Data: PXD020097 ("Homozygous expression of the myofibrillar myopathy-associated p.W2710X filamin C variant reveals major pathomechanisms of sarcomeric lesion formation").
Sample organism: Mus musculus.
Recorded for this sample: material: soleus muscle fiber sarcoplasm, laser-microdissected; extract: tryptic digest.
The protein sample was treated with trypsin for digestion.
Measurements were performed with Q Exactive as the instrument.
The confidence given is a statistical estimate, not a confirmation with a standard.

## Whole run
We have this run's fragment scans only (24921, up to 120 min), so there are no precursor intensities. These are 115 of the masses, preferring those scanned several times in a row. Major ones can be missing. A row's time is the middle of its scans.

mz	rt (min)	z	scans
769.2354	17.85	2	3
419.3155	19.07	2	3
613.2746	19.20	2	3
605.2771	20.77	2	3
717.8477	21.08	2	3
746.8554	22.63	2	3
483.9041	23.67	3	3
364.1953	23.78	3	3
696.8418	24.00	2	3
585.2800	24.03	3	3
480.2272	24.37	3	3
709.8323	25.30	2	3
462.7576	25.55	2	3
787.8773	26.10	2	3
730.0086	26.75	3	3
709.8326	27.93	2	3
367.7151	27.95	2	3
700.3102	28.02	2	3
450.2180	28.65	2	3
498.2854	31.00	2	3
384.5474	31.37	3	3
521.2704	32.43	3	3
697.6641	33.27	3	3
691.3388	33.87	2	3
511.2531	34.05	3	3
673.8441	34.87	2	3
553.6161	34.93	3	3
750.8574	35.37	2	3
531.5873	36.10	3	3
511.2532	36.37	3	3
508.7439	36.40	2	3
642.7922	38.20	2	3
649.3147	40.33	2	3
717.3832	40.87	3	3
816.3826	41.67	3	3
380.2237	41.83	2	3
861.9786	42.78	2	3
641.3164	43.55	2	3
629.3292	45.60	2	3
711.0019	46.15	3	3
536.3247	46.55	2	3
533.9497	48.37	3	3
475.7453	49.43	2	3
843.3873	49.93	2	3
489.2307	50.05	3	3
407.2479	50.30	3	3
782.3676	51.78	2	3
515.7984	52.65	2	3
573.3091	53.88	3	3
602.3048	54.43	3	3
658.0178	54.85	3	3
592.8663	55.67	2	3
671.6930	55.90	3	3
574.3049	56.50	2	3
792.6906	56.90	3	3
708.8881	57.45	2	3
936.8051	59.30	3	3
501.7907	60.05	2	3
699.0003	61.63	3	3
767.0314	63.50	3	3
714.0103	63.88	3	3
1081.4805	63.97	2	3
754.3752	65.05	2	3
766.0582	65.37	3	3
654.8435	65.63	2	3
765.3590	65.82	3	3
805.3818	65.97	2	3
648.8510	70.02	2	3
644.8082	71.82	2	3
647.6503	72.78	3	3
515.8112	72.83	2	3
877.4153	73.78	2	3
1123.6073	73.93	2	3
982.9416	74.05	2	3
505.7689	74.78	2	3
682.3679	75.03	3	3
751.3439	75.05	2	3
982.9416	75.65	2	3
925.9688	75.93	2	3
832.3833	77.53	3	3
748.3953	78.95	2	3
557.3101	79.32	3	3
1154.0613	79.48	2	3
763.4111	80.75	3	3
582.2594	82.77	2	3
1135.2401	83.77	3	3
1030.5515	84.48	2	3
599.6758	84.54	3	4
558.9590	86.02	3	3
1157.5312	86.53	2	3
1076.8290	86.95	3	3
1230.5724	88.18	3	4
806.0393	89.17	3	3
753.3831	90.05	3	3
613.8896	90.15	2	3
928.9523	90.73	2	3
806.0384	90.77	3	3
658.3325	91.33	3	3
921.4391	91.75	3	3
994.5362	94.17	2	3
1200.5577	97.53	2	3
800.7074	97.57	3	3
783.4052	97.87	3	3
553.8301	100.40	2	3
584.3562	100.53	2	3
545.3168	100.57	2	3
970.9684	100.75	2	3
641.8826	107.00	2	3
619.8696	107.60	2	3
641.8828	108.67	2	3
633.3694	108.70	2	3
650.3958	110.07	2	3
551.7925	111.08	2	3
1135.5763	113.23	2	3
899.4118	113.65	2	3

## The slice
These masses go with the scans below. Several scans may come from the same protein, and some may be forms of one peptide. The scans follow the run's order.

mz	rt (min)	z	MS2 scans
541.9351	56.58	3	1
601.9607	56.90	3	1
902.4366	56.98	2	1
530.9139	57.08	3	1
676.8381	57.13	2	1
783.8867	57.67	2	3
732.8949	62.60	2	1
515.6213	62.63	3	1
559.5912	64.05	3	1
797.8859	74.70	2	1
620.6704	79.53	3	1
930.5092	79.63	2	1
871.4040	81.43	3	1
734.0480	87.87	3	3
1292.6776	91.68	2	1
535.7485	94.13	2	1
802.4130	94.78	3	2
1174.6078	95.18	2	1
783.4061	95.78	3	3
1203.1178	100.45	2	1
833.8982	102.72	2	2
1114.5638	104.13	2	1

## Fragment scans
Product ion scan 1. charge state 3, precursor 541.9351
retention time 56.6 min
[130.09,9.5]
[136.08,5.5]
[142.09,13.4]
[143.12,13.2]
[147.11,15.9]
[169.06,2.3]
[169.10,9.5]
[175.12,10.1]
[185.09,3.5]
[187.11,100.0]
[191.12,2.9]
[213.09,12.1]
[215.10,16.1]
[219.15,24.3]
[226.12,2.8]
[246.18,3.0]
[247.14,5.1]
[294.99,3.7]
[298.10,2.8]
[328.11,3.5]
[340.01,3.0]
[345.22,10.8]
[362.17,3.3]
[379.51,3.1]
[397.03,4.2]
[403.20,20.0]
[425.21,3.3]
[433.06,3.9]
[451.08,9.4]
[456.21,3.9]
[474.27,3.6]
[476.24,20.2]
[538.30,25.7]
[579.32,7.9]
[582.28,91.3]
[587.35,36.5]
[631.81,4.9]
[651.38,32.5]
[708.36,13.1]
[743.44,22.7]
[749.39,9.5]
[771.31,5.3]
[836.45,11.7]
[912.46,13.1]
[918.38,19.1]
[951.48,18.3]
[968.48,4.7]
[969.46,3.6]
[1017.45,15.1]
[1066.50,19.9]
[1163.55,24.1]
Interpreted peaks: y(1) +K 147.11, y(2) +V 246.18, y(4) +E(+57.02)F 579.32, y(5) +E 708.36, y(6) +K 836.45, y(7) +D 951.48, y(7) 2+ 476.24, y(8) +D 1066.50, y(9) +P 1163.55, y(9) 2+ 582.28, y(10) 2+ +V 631.81, b(2) +DV 215.10, b(3) +F 362.17, y(1)-NH3 130.09, a(2) 187.11, int(PD-CO) 185.09, int(PD) 213.09, int(VF-CO) 219.15, int(VF) 247.14, int(PDD) 328.11, int(PDDK) 456.21, int(PDDKEE(+57.02)) 771.31
Proposed sequence: DVFVPDDKEE(+57.02)FVK
Reliability: 70%

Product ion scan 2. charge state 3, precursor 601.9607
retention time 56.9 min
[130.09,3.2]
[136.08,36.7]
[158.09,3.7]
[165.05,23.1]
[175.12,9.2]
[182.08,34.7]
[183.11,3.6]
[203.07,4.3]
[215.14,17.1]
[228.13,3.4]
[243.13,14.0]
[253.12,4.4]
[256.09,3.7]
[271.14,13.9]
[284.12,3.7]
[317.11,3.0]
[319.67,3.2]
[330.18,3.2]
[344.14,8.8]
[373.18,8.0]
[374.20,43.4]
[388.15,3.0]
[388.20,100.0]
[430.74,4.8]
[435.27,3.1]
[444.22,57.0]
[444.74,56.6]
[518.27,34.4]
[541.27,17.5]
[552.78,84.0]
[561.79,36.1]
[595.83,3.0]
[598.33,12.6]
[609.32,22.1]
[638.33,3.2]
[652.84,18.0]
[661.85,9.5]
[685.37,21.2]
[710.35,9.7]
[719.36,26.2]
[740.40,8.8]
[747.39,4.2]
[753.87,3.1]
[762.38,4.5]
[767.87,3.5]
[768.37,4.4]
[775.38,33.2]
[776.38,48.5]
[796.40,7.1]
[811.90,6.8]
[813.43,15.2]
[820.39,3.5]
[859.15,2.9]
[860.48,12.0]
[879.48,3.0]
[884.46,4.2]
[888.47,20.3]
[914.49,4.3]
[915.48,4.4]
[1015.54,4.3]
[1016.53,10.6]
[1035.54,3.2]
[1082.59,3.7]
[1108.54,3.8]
Interpreted peaks: y(1) +Y 182.08, y(2) +A 253.12, b(3) +RSE 373.18, b(4) +A 444.22, b(5) +P 541.27, b(5) 2+ 271.14, b(6) +P 638.33, b(6) 2+ 319.67, b(7) +H 775.38, b(7) 2+ 388.20, b(8) +I 888.47, b(8) 2+ 444.74, b(9) +F 1035.54, b(9) 2+ 518.27, b(10) 2+ +S 561.79, b(12) 2+ +IS 661.85, b(13) 2+ +D 719.36, b(14) 2+ +N 776.38, b(15) 2+ +A 811.90, b(10)-H2O 2+ 552.78, b(11)-H2O 2+ 609.32, b(12)-H2O 2+ 652.84, b(13)-H2O 2+ 710.35, b(14)-NH3 2+ 767.87, a(7) 747.39, a(8) 860.48, int(SD) 203.07, int(SDN) 317.11, int(SDNA) 388.15, imm(Y) 136.08, b(14)-NH3 2+ iso1 768.37
Proposed sequence: RSEAPPHIFSISDNAY
Reliability: 99%

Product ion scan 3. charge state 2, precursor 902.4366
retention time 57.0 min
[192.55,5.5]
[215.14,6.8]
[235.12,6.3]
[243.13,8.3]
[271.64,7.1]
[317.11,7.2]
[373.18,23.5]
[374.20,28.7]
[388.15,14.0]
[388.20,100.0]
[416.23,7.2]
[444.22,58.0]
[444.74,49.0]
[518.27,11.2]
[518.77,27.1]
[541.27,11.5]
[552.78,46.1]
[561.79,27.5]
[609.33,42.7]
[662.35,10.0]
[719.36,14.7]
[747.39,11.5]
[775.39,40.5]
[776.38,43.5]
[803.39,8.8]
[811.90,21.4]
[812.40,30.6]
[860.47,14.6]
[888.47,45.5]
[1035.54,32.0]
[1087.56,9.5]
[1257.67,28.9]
Same neutral mass as scan 2, at another charge and at about the same time. The peaks in common include scan 2's b(8), b(8) 2+, b(9), b(9) 2+, b(10) 2+, b(13) 2+, b(14) 2+ and b(15) 2+.
Interpreted peaks: b(3) +RSE 373.18, b(4) +A 444.22, b(5) +P 541.27, b(7) +PH 775.39, b(8) +I 888.47, b(8) 2+ 444.74, b(9) +F 1035.54, b(9) 2+ 518.27, b(10) 2+ +S 561.79, b(13) 2+ +ISD 719.36, b(14) 2+ +N 776.38, b(15) 2+ +A 811.90, b(10)-H2O 2+ 552.78, b(11)-H2O 2+ 609.33, b(15)-NH3 2+ 803.39, a(4) 416.23, a(7) 747.39, a(8) 860.47, int(PH) 235.12, int(SDN) 317.11, int(SDNA) 388.15, b(15) 2+ iso1 812.40
Proposed sequence: RSEAPPHIFSISDNAY
Reliability: 99%

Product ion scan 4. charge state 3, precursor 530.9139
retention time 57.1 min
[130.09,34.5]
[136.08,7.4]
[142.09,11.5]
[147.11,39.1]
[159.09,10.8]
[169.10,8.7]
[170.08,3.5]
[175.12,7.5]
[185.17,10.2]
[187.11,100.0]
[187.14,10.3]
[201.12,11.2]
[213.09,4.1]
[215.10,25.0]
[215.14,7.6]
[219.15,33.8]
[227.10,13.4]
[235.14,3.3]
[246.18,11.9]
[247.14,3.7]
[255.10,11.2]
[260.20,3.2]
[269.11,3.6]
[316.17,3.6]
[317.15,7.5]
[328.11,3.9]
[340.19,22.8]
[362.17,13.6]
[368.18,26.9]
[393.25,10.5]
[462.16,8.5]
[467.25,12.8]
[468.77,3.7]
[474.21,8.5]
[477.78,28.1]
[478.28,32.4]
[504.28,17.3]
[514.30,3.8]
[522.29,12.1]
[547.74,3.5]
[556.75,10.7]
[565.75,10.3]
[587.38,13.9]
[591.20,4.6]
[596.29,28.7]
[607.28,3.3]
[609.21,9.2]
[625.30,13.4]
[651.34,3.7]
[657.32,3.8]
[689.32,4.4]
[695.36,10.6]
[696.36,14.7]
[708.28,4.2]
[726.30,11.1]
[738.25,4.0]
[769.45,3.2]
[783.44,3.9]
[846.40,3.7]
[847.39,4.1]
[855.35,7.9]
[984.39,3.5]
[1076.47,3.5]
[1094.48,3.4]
Interpreted peaks: y(1) +K 147.11, y(2) +V 246.18, y(3) +F 393.25, y(4) +E 522.29, y(5) +E 651.34, y(9) 2+ 565.75, b(2) +DV 215.10, b(3) +F 362.17, y(1)-NH3 130.09, y(4)-H2O 504.28, y(9)-H2O 2+ 556.75, a(2) 187.11, int(PD(+23.96)DKE) 609.21, int(PD(+23.96)DKEE) 738.25
Proposed sequence: DVFVPDDKEEFVK with an aluminium ion in place of three protons (+23.958 Da) (unlocalised)
Reliability: 90%

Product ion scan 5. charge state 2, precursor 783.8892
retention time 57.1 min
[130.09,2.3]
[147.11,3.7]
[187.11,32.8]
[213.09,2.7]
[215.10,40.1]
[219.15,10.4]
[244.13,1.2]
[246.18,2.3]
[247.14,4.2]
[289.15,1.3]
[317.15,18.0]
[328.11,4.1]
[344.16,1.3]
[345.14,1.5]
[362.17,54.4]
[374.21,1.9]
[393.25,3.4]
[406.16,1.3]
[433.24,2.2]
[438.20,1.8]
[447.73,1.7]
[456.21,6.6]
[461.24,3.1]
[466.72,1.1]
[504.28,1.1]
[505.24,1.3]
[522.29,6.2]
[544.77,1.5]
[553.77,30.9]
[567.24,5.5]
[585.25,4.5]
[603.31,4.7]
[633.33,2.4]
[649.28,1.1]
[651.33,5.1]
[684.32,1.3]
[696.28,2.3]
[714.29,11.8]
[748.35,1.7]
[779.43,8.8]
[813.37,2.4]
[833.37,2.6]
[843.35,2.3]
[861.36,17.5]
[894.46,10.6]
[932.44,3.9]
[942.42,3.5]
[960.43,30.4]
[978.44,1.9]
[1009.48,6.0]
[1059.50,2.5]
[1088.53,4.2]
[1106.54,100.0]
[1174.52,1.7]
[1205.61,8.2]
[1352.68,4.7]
Against scan 4, this peptide measures about 23.96 Da lighter. Recurring here: scan 4's b(2), b(3), y(1), y(2), y(3), y(4) and y(5). Shifted by that mass, divided by the ion's charge: that scan's y(9) 2+ to 553.77.
Interpreted peaks: y(1) +K 147.11, y(2) +V 246.18, y(3) +F 393.25, y(4) +E 522.29, y(5) +E 651.33, y(6) +K 779.43, y(7) +D 894.46, y(7) 2+ 447.73, y(8) +D 1009.48, y(8) 2+ 505.24, y(9) +P 1106.54, y(9) 2+ 553.77, y(10) +V 1205.61, y(10) 2+ 603.31, y(11) +F 1352.68, b(2) +DV 215.10, b(3) +F 362.17, b(4) +V 461.24, b(10) 1174.52, y(1)-NH3 130.09, y(4)-H2O 504.28, y(5)-H2O 633.33, y(9)-H2O 1088.53, y(9)-H2O 2+ 544.77, b(3)-H2O 344.16, a(2) 187.11, a(4) 433.24, int(PD) 213.09, int(VF-CO) 219.15, int(DK) 244.13, int(VF) 247.14, int(PDD) 328.11, int(EEF) 406.16, int(PDDK) 456.21, int(PDDKE) 585.25, int(PDDKEE) 714.29
Proposed sequence: DVFVPDDKEEFVK
Reliability: 99%

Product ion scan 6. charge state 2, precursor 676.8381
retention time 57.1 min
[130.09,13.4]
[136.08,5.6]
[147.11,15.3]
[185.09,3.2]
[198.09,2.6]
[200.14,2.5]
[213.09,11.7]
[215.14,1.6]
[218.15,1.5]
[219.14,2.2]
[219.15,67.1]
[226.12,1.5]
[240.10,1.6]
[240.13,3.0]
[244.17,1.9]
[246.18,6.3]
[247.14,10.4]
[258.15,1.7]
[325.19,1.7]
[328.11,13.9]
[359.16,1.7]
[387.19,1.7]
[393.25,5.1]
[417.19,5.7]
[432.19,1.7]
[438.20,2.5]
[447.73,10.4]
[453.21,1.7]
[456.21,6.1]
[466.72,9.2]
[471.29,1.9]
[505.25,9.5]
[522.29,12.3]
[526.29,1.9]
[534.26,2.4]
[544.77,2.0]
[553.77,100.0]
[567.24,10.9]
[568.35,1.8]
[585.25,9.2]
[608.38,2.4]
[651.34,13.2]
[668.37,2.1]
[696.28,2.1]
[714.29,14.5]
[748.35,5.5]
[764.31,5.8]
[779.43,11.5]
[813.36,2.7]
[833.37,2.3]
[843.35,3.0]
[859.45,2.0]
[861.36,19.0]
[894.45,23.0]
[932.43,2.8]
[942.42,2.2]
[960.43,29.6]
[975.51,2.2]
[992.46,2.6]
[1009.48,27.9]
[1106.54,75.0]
Against scan 5, this peptide measures about 214.10 Da lighter. Shared peaks include that scan's y(5), y(6), y(7), y(7) 2+, y(8), y(8) 2+, y(9) and y(9) 2+. Shifted by that mass: scan 5's b(4) to 247.14 (b(2) here), b(10) to 960.43 (b(8) here).
Interpreted peaks: y(1) +K 147.11, y(2) +V 246.18, y(3) +F 393.25, y(4) +E 522.29, y(5) +E 651.34, y(6) +K 779.43, y(7) +D 894.45, y(7) 2+ 447.73, y(8) +D 1009.48, y(8) 2+ 505.25, y(9) +P 1106.54, y(9) 2+ 553.77, b(2) +FV 247.14, b(8) 960.43, y(1)-NH3 130.09, y(8)-NH3 992.46, y(9)-H2O 2+ 544.77, b(8)-H2O 942.42, a(2) 219.15, a(8) 932.43, int(PD-CO) 185.09, int(PD) 213.09, int(KE-H2O) 240.13, int(KE) 258.15, int(PDD) 328.11, int(DDK) 359.16, int(KEE) 387.19, int(PDDK) 456.21, int(KEEF) 534.26, int(PDDKE) 585.25, int(PDDKEE) 714.29
Proposed sequence: FVPDDKEEFVK
Reliability: 99%

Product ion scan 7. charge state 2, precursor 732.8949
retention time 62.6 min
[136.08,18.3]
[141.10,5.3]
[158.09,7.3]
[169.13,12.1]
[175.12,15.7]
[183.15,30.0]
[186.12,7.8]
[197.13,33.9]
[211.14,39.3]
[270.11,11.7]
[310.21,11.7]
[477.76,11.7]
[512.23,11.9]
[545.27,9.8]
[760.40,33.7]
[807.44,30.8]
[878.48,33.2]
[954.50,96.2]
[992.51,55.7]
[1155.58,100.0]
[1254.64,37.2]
Interpreted peaks: y(1) +R 175.12, y(7) 807.44, y(8) +A 878.48, y(9) +N 992.51, y(10) +Y 1155.58, y(11) +V 1254.64, b(2) +LP 211.14, b(3) +V 310.21, y(1)-NH3 158.09, a(2) 183.15, int(PV-CO) 169.13, int(PV) 197.13, int(PVYNA) 545.27, imm(Y) 136.08
Proposed sequence: LPVYNAEVVAAYR
Reliability: 99%

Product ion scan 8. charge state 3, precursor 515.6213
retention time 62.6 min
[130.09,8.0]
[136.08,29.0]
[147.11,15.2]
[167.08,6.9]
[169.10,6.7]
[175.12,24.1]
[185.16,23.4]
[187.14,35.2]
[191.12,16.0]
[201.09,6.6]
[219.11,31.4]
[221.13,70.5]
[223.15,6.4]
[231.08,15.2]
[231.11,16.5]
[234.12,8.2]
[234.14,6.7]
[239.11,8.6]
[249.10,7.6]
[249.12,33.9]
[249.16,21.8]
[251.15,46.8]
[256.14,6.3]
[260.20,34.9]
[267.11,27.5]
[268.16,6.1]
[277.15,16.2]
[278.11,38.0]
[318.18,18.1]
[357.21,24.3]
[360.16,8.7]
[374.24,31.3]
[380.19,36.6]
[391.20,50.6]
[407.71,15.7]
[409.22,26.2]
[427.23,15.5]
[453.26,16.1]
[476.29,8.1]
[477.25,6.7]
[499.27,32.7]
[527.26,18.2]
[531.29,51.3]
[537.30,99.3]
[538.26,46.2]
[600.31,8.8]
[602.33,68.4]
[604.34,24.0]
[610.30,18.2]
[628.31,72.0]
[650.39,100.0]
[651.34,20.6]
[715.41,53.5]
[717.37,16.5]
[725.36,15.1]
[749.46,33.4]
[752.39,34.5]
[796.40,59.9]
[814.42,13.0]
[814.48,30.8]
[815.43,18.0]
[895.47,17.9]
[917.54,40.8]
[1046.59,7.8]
Interpreted peaks: y(1) +K 147.11, y(2) +L 260.20, y(3) +N 374.24, y(4) +Y 537.30, y(5) +L 650.39, y(6) +V 749.46, y(8) +PA 917.54, y(9) +E 1046.59, b(2) +TF 249.12, b(4) +LH 499.27, b(5) +E 628.31, b(6) +P 725.36, b(7) +A 796.40, b(8) +V 895.47, y(1)-NH3 130.09, y(3)-NH3 357.21, b(2)-H2O 231.11, b(5)-H2O 610.30, a(2) 221.13, a(5) 600.31, int(PA) 169.10, int(LH-CO) 223.15, int(HE-CO) 239.11, int(HE-H2O) 249.10, int(LY-CO) 249.16, int(LH) 251.15, int(HE) 267.11, int(PAV) 268.16, int(LY) 277.15, int(YN) 278.11, int(LHE) 380.19, int(LYN) 391.20, int(LHEP) 477.25, int(FLHE) 527.26, imm(Y) 136.08
Proposed sequence: TFLHEPAVLYNLK
Reliability: 99%

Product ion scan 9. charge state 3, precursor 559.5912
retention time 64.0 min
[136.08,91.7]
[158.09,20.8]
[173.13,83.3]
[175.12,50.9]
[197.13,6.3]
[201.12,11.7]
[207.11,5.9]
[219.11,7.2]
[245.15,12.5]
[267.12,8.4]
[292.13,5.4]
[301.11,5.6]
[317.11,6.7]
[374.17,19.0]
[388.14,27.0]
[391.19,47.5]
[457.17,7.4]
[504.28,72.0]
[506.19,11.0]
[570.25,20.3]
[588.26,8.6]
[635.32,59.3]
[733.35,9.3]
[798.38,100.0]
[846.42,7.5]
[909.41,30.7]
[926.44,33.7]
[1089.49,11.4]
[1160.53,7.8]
Interpreted peaks: y(1) +R 175.12, y(3) +TD 391.19, y(4) +L 504.28, y(5) +M 635.32, y(6) +Y 798.38, y(7) +Q 926.44, y(8) +Y 1089.49, y(9) +A 1160.53, b(2) +SI 201.12, b(6) 588.26, y(1)-NH3 158.09, y(3)-NH3 374.17, y(7)-NH3 909.41, b(6)-H2O 570.25, a(2) 173.13, int(YQ) 292.13, int(DNA) 301.11, int(SDN) 317.11, int(SDNA) 388.14, imm(Y) 136.08
Proposed sequence: SISDNAYQYMLTDR
Reliability: 99%

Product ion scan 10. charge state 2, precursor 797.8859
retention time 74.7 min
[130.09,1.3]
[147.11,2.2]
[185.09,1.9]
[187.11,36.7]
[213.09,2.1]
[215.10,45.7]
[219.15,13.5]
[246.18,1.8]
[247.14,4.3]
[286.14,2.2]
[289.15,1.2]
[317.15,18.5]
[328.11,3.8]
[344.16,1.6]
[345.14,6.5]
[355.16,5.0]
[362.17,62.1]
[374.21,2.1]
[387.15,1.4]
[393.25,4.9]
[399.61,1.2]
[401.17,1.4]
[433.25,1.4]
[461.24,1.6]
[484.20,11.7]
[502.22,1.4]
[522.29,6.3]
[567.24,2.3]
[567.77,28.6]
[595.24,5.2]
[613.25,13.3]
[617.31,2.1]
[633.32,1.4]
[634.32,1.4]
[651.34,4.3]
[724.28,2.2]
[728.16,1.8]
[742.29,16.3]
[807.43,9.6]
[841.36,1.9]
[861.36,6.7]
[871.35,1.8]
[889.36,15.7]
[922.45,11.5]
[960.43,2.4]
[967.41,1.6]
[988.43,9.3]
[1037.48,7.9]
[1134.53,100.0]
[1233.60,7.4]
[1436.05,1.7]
Against scan 5, this peptide measures about 27.99 Da heavier. Shared peaks include that scan's b(2), b(3), b(4), y(1), y(2), y(3), y(4) and y(5). Moved by the same mass, divided by the ion's charge: that scan's y(6) to 807.43, y(7) to 922.45, y(8) to 1037.48, y(9) to 1134.53, y(9) 2+ to 567.77.
Interpreted peaks: y(1) +K 147.11, y(2) +V 246.18, y(3) +F 393.25, y(4) +E 522.29, y(5) +E 651.34, y(6) +K(+27.99) 807.43, y(7) +D 922.45, y(8) +D 1037.48, y(9) +P 1134.53, y(9) 2+ 567.77, y(10) +V 1233.60, y(10) 2+ 617.31, b(2) +DV 215.10, b(3) +F 362.17, b(4) +V 461.24, y(1)-NH3 130.09, y(5)-H2O 633.32, b(3)-H2O 344.16, a(2) 187.11, a(4) 433.25, int(PD-CO) 185.09, int(PD) 213.09, int(VF-CO) 219.15, int(VF) 247.14, int(K(+27.99)E) 286.14, int(PDD) 328.11, int(DDK(+27.99)) 387.15, int(DK(+27.99)E) 401.17, int(PDDK(+27.99)) 484.20, int(PDDK(+27.99)E) 613.25, int(PDDK(+27.99)EE) 742.29
Proposed sequence: DVFVPDDK(+27.99)EEFVK
Reliability: 90%

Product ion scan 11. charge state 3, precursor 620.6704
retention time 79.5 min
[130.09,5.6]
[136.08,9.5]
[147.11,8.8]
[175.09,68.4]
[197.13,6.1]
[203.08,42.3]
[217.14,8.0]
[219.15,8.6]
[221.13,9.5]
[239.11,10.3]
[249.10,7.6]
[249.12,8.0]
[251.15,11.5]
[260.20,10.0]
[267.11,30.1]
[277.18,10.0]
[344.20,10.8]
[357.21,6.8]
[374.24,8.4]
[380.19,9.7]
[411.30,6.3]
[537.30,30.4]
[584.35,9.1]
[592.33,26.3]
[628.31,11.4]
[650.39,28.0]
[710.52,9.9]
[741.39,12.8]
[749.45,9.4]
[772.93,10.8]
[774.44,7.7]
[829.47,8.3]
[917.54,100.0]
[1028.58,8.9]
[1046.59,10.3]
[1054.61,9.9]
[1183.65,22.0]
Compared with scan 8, this peptide measures about 315.15 Da heavier. Shared peaks include that scan's y(1), y(2), y(3), y(4), y(5), y(6), y(8) and y(9).
Interpreted peaks: y(1) +K 147.11, y(2) +L 260.20, y(3) +N 374.24, y(4) +Y 537.30, y(5) +L 650.39, y(6) +V 749.45, y(8) +PA 917.54, y(9) +E 1046.59, y(10) +H 1183.65, y(10) 2+ 592.33, y(13) 2+ +TFL 772.93, y(14) 2+ +L 829.47, b(2) +AM 203.08, y(1)-NH3 130.09, y(3)-NH3 357.21, y(9)-H2O 1028.58, a(2) 175.09, int(TF-CO) 221.13, int(HE-CO) 239.11, int(HE-H2O) 249.10, int(TF) 249.12, int(LH) 251.15, int(HE) 267.11, int(LHE) 380.19, imm(Y) 136.08
Proposed sequence: AMLTFLHEPAVLYNLK
Reliability: 90%

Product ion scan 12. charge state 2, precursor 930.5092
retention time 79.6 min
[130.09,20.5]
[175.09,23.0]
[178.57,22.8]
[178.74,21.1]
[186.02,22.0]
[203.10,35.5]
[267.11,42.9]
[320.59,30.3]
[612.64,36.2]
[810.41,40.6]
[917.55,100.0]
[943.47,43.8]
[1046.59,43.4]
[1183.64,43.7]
The same neutral mass as scan 11, in a different charge state and at about the same time. Recurring here: that scan's y(8), y(9) and y(10).
Interpreted peaks: y(8) 917.55, y(9) +E 1046.59, y(10) +H 1183.64, b(8) 943.47, y(1)-NH3 130.09, a(2) 175.09, int(HE) 267.11
Proposed sequence: AMLTFLHEPAVLYNLK
Reliability: 60%

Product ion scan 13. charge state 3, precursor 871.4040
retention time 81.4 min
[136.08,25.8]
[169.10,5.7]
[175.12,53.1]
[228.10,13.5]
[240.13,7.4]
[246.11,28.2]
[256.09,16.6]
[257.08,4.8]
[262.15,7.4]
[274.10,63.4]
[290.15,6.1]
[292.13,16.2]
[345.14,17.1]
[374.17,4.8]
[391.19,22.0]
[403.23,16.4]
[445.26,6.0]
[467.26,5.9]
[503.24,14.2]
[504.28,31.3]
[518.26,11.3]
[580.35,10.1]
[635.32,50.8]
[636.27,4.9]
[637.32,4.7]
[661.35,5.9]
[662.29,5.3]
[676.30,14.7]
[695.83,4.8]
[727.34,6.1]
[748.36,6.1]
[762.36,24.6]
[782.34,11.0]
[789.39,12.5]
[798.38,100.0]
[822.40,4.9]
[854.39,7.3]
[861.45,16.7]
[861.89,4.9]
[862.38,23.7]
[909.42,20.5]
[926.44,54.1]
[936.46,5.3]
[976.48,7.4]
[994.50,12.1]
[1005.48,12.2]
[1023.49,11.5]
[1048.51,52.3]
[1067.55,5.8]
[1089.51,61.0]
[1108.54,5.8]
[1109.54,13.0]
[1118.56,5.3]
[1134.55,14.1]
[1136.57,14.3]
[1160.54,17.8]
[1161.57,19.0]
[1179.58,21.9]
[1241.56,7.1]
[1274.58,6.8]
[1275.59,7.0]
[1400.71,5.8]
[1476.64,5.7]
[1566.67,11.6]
Against scan 9, the neutral mass is about 935.44 Da heavier. Shared peaks include that scan's y(1), y(3), y(4), y(5), y(6), y(7), y(8) and y(9). Shifted by that mass: scan 9's b(2) to 1136.57 (b(10) here).
Interpreted peaks: y(1) +R 175.12, y(2) +D 290.15, y(3) +T 391.19, y(4) +L 504.28, y(5) +M 635.32, y(6) +Y 798.38, y(7) +Q 926.44, y(8) +Y 1089.51, y(9) +A 1160.54, y(10) +N 1274.58, y(12) +SD 1476.64, y(19) 2+ 1134.55, b(2) +(+57.02)-SE 274.10, b(3) +A 345.14, b(6) +PPH 676.30, b(7) +I 789.39, b(8) +F 936.46, b(9) +S 1023.49, b(10) +I 1136.57, b(14) 2+ 762.36, y(3)-NH3 374.17, y(7)-NH3 909.42, b(2)-H2O 256.09, b(9)-H2O 1005.48, b(9)-H2O 2+ 503.24, b(10)-H2O 1118.56, a(2) 246.11, int(AP) 169.10, int(YQ) 292.13, int(PPHI) 445.26, imm(Y) 136.08, y(10) iso1 1275.59
Proposed sequence: (+57.02)-SEAPPHIFSISDNAYQYMLTDR
Reliability: 65%
Not ruled out: SE(+57.02)APPHIFSISDNAYQYMLTDR [5%]

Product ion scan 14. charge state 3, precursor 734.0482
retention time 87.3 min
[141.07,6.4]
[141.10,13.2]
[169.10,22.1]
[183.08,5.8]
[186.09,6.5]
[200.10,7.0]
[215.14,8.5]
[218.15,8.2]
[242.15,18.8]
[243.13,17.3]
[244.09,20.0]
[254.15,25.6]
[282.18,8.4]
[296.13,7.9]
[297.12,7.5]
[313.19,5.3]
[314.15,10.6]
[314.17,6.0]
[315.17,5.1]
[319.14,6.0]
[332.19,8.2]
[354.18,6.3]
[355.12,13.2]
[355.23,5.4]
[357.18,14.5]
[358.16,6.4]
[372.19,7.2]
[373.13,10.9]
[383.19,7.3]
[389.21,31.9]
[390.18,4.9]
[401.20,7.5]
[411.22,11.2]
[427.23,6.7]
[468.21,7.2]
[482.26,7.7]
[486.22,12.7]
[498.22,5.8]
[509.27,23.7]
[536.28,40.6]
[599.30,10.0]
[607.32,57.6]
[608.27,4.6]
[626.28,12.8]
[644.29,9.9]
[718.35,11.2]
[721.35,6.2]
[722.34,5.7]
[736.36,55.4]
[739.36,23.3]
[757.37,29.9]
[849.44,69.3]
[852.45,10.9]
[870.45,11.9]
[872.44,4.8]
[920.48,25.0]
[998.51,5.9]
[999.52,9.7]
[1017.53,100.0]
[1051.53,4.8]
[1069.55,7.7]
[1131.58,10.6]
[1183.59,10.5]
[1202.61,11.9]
Interpreted peaks: y(2) +AK 218.15, y(3) +N 332.19, y(4) +G 389.21, y(5) +F 536.28, y(6) +A 607.32, y(7) +E 736.36, y(8) +L 849.44, y(9) +A 920.48, y(10) +P 1017.53, y(10) 2+ 509.27, y(11) +N 1131.58, y(12) +A 1202.61, b(4) 401.20, b(6) +DQ 644.29, b(7) +I 757.37, b(8) +I 870.45, b(9) +Q 998.51, b(10) +A 1069.55, b(11) +N 1183.59, y(3)-NH3 315.17, y(4)-NH3 372.19, y(7)-H2O 718.35, y(10)-H2O 999.52, b(2)-H2O 141.07, b(3)-H2O 254.15, b(4)-H2O 383.19, b(5)-H2O 498.22, b(6)-H2O 626.28, b(7)-H2O 739.36, b(8)-H2O 852.45, b(10)-H2O 1051.53, int(PA-CO) 141.10, int(PA) 169.10, int(AN) 186.09, int(QA) 200.10, int(TL) 215.14, int(QI) 242.15, int(LE) 243.13, int(DQ) 244.09, int(PAL) 282.18, int(IQA) 313.19, int(QAN) 314.15, int(ALE) 314.17, int(FGN) 319.14, int(ANPA) 354.18, int(EDQ-H2O) 355.12, int(QII) 355.23, int(DQI) 357.18, int(LED) 358.16, int(EDQ) 373.13, int(AFGN) 390.18, int(PALE) 411.22, int(IQAN) 427.23, int(PALEA) 482.26, int(LEDQ) 486.22
Proposed sequence: GTLEDQIIQANPALEAFGNAK
Reliability: 99%

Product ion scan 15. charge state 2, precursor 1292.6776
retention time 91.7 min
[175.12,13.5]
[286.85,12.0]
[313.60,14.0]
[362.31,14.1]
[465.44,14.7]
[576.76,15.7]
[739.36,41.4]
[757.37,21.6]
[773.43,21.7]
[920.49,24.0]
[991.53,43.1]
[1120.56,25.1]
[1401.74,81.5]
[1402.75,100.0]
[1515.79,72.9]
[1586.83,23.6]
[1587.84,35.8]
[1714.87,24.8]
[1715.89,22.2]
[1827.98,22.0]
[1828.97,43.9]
Interpreted peaks: y(1) +R 175.12, y(7) 773.43, y(8) +F 920.49, y(9) +A 991.53, y(10) +E 1120.56, y(13) +PAL 1401.74, y(14) +N 1515.79, y(15) +A 1586.83, y(16) +Q 1714.87, y(17) +I 1827.98, b(7) 757.37, b(7)-H2O 739.36, y(13) iso1 1402.75, y(15) iso1 1587.84
Proposed sequence: GTLEDQIIQANPALEAFGNAK(+27.99)TVR
Reliability: 35%

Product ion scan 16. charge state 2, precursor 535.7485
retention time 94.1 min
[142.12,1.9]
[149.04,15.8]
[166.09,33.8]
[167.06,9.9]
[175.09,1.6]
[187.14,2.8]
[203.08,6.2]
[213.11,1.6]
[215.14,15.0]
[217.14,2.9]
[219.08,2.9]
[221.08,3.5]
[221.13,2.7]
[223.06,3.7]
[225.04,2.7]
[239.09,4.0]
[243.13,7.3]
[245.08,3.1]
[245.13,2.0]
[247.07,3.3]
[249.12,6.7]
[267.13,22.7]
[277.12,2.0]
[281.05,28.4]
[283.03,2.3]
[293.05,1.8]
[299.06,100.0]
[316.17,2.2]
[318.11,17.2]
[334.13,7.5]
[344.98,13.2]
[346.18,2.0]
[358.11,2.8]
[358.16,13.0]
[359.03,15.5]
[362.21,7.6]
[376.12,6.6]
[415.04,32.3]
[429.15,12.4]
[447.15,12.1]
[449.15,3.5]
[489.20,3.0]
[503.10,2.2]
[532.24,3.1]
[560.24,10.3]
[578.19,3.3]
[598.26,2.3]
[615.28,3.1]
Interpreted peaks: y(1) +F 166.09, y(2) +T 267.13, b(2) +IE 243.13, b(3) +D 358.16, b(4) +M 489.20, b(5) +A 560.24, y(2)-H2O 249.12, y(3)-H2O 362.21, a(2) 215.14, a(5) 532.24, int(AML) 316.17, int(DMA) 318.11, int(MAM) 334.13, int(MLT) 346.18, int(EDM-H2O) 358.11, int(EDM) 376.12, int(EDMA) 447.15, int(DMAM) 449.15
Proposed sequence: IEDMAMLTF
Reliability: 99%

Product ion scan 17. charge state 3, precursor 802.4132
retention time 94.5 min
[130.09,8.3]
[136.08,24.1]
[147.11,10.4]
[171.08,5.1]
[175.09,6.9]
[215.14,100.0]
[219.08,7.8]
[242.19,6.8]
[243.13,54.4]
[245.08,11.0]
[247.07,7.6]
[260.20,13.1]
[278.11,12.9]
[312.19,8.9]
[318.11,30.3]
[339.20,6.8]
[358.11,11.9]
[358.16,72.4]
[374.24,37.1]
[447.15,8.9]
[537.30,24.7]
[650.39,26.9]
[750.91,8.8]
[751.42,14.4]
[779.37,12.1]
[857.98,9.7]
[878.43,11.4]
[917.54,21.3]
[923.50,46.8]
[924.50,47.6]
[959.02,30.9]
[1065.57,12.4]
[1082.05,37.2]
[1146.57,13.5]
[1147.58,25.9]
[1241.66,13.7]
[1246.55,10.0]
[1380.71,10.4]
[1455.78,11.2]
Relative to scan 11, the neutral mass is about 545.23 Da heavier. Recurring here: that scan's y(1), y(2), y(3), y(4), y(5) and y(8).
Interpreted peaks: y(1) +K 147.11, y(2) +L 260.20, y(3) +N 374.24, y(4) +Y 537.30, y(5) +L 650.39, y(8) +PAV 917.54, y(12) 2+ 750.91, y(14) 2+ +LT 857.98, y(15) 2+ +M 923.50, y(16) 2+ +A 959.02, y(18) 2+ +DM 1082.05, y(19) 2+ +E 1146.57, b(2) +IE 243.13, b(3) +D 358.16, y(1)-NH3 130.09, y(2)-H2O 242.19, a(2) 215.14, int(DM-CO) 219.08, int(ED) 245.08, int(DM) 247.07, int(YN) 278.11, int(DMA) 318.11, int(EDMA) 447.15, imm(Y) 136.08, y(12) 2+ iso1 751.42
Proposed sequence: IEDMAMLTFLH(+57.02)EPAVLYNLK
Reliability: 55%
Not ruled out: IEDMAMLTFLHE(+57.02)PAVLYNLK [15%]

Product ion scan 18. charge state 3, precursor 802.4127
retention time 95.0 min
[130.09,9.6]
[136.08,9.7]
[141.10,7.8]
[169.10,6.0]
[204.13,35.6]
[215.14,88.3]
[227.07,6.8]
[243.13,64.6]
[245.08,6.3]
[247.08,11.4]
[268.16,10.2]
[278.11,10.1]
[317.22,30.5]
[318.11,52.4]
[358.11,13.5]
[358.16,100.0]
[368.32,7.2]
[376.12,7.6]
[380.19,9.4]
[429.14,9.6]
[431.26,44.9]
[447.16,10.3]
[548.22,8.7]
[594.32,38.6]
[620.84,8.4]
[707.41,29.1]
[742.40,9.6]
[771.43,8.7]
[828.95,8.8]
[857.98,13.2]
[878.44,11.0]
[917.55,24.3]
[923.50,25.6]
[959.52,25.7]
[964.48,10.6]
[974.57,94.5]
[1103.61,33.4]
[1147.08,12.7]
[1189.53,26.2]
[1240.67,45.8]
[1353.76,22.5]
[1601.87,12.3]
Interpreted peaks: -
Proposed sequence: not identified

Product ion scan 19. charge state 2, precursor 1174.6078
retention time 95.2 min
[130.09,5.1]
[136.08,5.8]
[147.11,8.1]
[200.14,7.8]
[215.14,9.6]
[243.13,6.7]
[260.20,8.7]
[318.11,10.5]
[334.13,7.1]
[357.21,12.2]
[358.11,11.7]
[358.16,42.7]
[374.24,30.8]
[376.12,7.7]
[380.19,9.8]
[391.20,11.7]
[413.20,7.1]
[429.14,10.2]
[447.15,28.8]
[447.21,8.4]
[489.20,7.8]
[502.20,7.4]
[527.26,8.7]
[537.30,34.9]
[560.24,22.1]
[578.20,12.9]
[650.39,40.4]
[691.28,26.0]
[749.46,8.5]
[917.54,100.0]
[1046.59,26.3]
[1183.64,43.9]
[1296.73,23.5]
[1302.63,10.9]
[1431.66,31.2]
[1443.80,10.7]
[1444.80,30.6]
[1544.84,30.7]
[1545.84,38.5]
Relative to scan 11, this peptide measures about 488.21 Da heavier. The peaks in common include that scan's y(2), y(3), y(4), y(5), y(6), y(8), y(9) and y(10).
Interpreted peaks: y(1) +K 147.11, y(2) +L 260.20, y(3) +N 374.24, y(4) +Y 537.30, y(5) +L 650.39, y(6) +V 749.46, y(8) +PA 917.54, y(9) +E 1046.59, y(10) +H 1183.64, y(11) +L 1296.73, y(12) +F 1443.80, y(13) +T 1544.84, b(2) +IE 243.13, b(3) +D 358.16, b(4) +M 489.20, b(5) +A 560.24, b(6) +M 691.28, b(11) 1302.63, b(12) +E 1431.66, y(1)-NH3 130.09, y(3)-NH3 357.21, a(2) 215.14, int(DMA) 318.11, int(MAM) 334.13, int(EDM-H2O) 358.11, int(EDM) 376.12, int(LHE) 380.19, int(LYN) 391.20, int(EDMA) 447.15, int(MAML) 447.21, int(FLHE) 527.26, imm(Y) 136.08, y(13) iso1 1545.84
Proposed sequence: IEDMAMLTFLHEPAVLYNLK
Reliability: 99%

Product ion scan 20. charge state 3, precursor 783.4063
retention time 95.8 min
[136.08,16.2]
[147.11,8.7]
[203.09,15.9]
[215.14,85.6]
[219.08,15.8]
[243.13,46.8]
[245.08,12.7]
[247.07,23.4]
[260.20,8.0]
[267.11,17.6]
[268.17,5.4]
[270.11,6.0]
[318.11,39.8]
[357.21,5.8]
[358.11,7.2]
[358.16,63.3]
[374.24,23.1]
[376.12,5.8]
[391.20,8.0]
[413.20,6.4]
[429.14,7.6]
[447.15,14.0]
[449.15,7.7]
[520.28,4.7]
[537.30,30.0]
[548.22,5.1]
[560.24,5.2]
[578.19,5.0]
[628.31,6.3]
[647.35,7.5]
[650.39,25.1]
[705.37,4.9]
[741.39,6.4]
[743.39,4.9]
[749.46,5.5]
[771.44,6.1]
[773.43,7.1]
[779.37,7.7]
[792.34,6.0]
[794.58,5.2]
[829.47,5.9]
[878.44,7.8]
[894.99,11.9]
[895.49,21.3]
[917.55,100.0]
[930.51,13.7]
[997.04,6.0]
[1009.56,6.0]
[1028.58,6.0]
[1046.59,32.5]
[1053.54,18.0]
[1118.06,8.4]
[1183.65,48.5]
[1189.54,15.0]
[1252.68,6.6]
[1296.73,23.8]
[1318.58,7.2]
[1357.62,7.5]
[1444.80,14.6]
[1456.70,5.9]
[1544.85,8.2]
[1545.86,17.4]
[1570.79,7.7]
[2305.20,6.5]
The same neutral mass as scan 19, at another charge. The peaks in common include scan 19's y(4), y(5), y(6), y(8), y(9), y(10), y(11) and y(13).
Interpreted peaks: y(1) +K 147.11, y(2) +L 260.20, y(3) +N 374.24, y(4) +Y 537.30, y(5) +L 650.39, y(6) +V 749.46, y(8) +PA 917.55, y(9) +E 1046.59, y(10) +H 1183.65, y(11) +L 1296.73, y(13) +TF 1544.85, y(14) 2+ +L 829.47, y(15) 2+ +M 894.99, y(16) 2+ +A 930.51, y(18) 2+ +DM 1053.54, y(19) 2+ +E 1118.06, b(2) +IE 243.13, b(3) +D 358.16, b(5) +MA 560.24, y(3)-NH3 357.21, y(4)-NH3 520.28, y(9)-H2O 1028.58, a(2) 215.14, int(MA) 203.09, int(DM-CO) 219.08, int(ED) 245.08, int(DM) 247.07, int(HE) 267.11, int(PAV) 268.17, int(DMA) 318.11, int(EDM-H2O) 358.11, int(EDM) 376.12, int(LYN) 391.20, int(EDMA) 447.15, int(DMAM) 449.15, imm(Y) 136.08, y(15) 2+ iso1 895.49
Proposed sequence: IEDMAMLTFLHEPAVLYNLK
Reliability: 99%

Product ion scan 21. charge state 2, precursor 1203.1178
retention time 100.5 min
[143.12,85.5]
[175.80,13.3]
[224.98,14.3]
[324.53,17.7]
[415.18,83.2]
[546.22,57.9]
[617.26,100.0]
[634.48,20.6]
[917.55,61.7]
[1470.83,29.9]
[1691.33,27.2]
Interpreted peaks: y(8) 917.55, b(3) +(+57.02)-IED 415.18, b(4) +M 546.22, b(5) +A 617.26, a(1) 143.12
Proposed sequence: (+57.02)-IEDMAMLTFLHEPAVLYNLK
Reliability: 40%

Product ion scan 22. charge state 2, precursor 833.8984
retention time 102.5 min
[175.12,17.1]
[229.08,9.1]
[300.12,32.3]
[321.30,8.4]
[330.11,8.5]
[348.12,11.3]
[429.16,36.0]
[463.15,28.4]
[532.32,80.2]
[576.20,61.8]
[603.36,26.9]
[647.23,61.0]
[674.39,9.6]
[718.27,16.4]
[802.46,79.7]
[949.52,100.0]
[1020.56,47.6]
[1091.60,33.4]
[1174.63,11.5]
Interpreted peaks: y(1) +R 175.12, y(4) +PFL 532.32, y(5) +A 603.36, y(6) +A 674.39, y(8) +GA 802.46, y(9) +F 949.52, y(10) +A 1020.56, y(11) +A 1091.60, b(2) +(+42.01)-AD 229.08, b(3) +A 300.12, b(4) +E 429.16, b(5) +M(+15.99) 576.20, b(6) +A 647.23, b(7) +A 718.27, y(12)-CH4SO 1174.63, int(AEM(+15.99)-H2O) 330.11, int(AEM(+15.99)) 348.12, int(DAEM(+15.99)) 463.15
Proposed sequence: (+42.01)-ADAEM(+15.99)AAFGAAAPFLR
Reliability: 99%

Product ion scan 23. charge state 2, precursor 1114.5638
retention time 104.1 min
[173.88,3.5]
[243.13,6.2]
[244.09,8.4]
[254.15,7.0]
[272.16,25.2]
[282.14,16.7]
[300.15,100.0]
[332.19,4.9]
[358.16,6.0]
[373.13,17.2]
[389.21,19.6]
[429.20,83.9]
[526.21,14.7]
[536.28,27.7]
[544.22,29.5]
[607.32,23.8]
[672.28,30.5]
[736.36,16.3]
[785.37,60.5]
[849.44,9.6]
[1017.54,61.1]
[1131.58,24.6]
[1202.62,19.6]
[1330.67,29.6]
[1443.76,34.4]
Relative to scan 14, this peptide measures about 27.99 Da heavier. Shared peaks include that scan's y(4), y(5), y(6), y(7), y(8), y(10), y(11) and y(12). Shifted by that mass: scan 14's b(4) to 429.20, b(6) to 672.28, b(7) to 785.37.
Interpreted peaks: y(3) +NAK 332.19, y(4) +G 389.21, y(5) +F 536.28, y(6) +A 607.32, y(7) +E 736.36, y(8) +L 849.44, y(10) +PA 1017.54, y(11) +N 1131.58, y(12) +A 1202.62, y(13) +Q 1330.67, y(14) +I 1443.76, b(3) +(+27.99)-GTL 300.15, b(4) +E 429.20, b(5) +D 544.22, b(6) +Q 672.28, b(7) +I 785.37, b(3)-H2O 282.14, b(5)-H2O 526.21, a(3) 272.16, int(LE) 243.13, int(DQ) 244.09, int(LED) 358.16, int(EDQ) 373.13
Proposed sequence: (+27.99)-GTLEDQIIQANPALEAFGNAK
Reliability: 90%

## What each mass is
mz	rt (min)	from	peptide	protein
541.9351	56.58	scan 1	DVFVPDDKEE(+57.02)FVK (uncertain)	Myh7, if the peptide is right
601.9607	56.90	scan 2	RSEAPPHIFSISDNAY	Myh7 (or a close relative)
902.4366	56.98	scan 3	RSEAPPHIFSISDNAY	Myh7 (or a close relative)
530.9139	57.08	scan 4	DVFVPDDKEEFVK, carrying an aluminium ion in place of three protons (+23.958 Da) at an undetermined site	Myh7
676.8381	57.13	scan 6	FVPDDKEEFVK	Myh7
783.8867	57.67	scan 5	DVFVPDDKEEFVK	Myh7
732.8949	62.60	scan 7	LPVYNAEVVAAYR	Myh7 (or a close relative)
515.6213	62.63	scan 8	TFLHEPAVLYNLK	Myh7 (or a close relative)
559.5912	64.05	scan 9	SISDNAYQYMLTDR	Myh7 (or a close relative)
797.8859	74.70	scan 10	DVFVPDDK(+27.99)EEFVK	Myh7
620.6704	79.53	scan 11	AMLTFLHEPAVLYNLK	Myh7 (or a close relative)
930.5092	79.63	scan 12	AMLTFLHEPAVLYNLK (uncertain)	Myh7 (or a close relative), if the peptide is right
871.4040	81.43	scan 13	(+57.02)-SEAPPHIFSISDNAYQYMLTDR (uncertain)	Myh7 (or a close relative), if the peptide is right
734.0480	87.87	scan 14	GTLEDQIIQANPALEAFGNAK	Myh7 (or a close relative)
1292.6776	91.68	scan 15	GTLEDQIIQANPALEAFGNAK(+27.99)TVR (only a guess)	Myh7 (or a close relative), if the peptide is right
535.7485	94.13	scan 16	IEDMAMLTF	Myh7 (or a close relative)
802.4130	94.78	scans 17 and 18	IEDMAMLTFLH(+57.02)EPAVLYNLK (uncertain)	Myh7 (or a close relative), if the peptide is right
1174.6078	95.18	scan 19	IEDMAMLTFLHEPAVLYNLK	Myh7 (or a close relative)
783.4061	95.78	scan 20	IEDMAMLTFLHEPAVLYNLK	Myh7 (or a close relative)
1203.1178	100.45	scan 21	(+57.02)-IEDMAMLTFLHEPAVLYNLK (only a guess)	Myh7 (or a close relative), if the peptide is right
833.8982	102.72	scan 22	(+42.01)-ADAEM(+15.99)AAFGAAAPFLR	Myh7
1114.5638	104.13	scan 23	(+27.99)-GTLEDQIIQANPALEAFGNAK	Myh7 (or a close relative)

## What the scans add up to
- Scans 2, 3, 4, 5, 6, 7, 8, 9, 10, 11, 14, 16, 19, 20, 22 and 23: 11 peptides of Myosin-7 (Myh7, Q91Z83). These scans cover residues 2-17, 36-48, 87-106, 131-143, 147-169 and 214-234 of its 1935 residues. 8 of the peptides could also come from a close relative. Scans 1, 12, 13, 15, 17 and 21 may belong here too.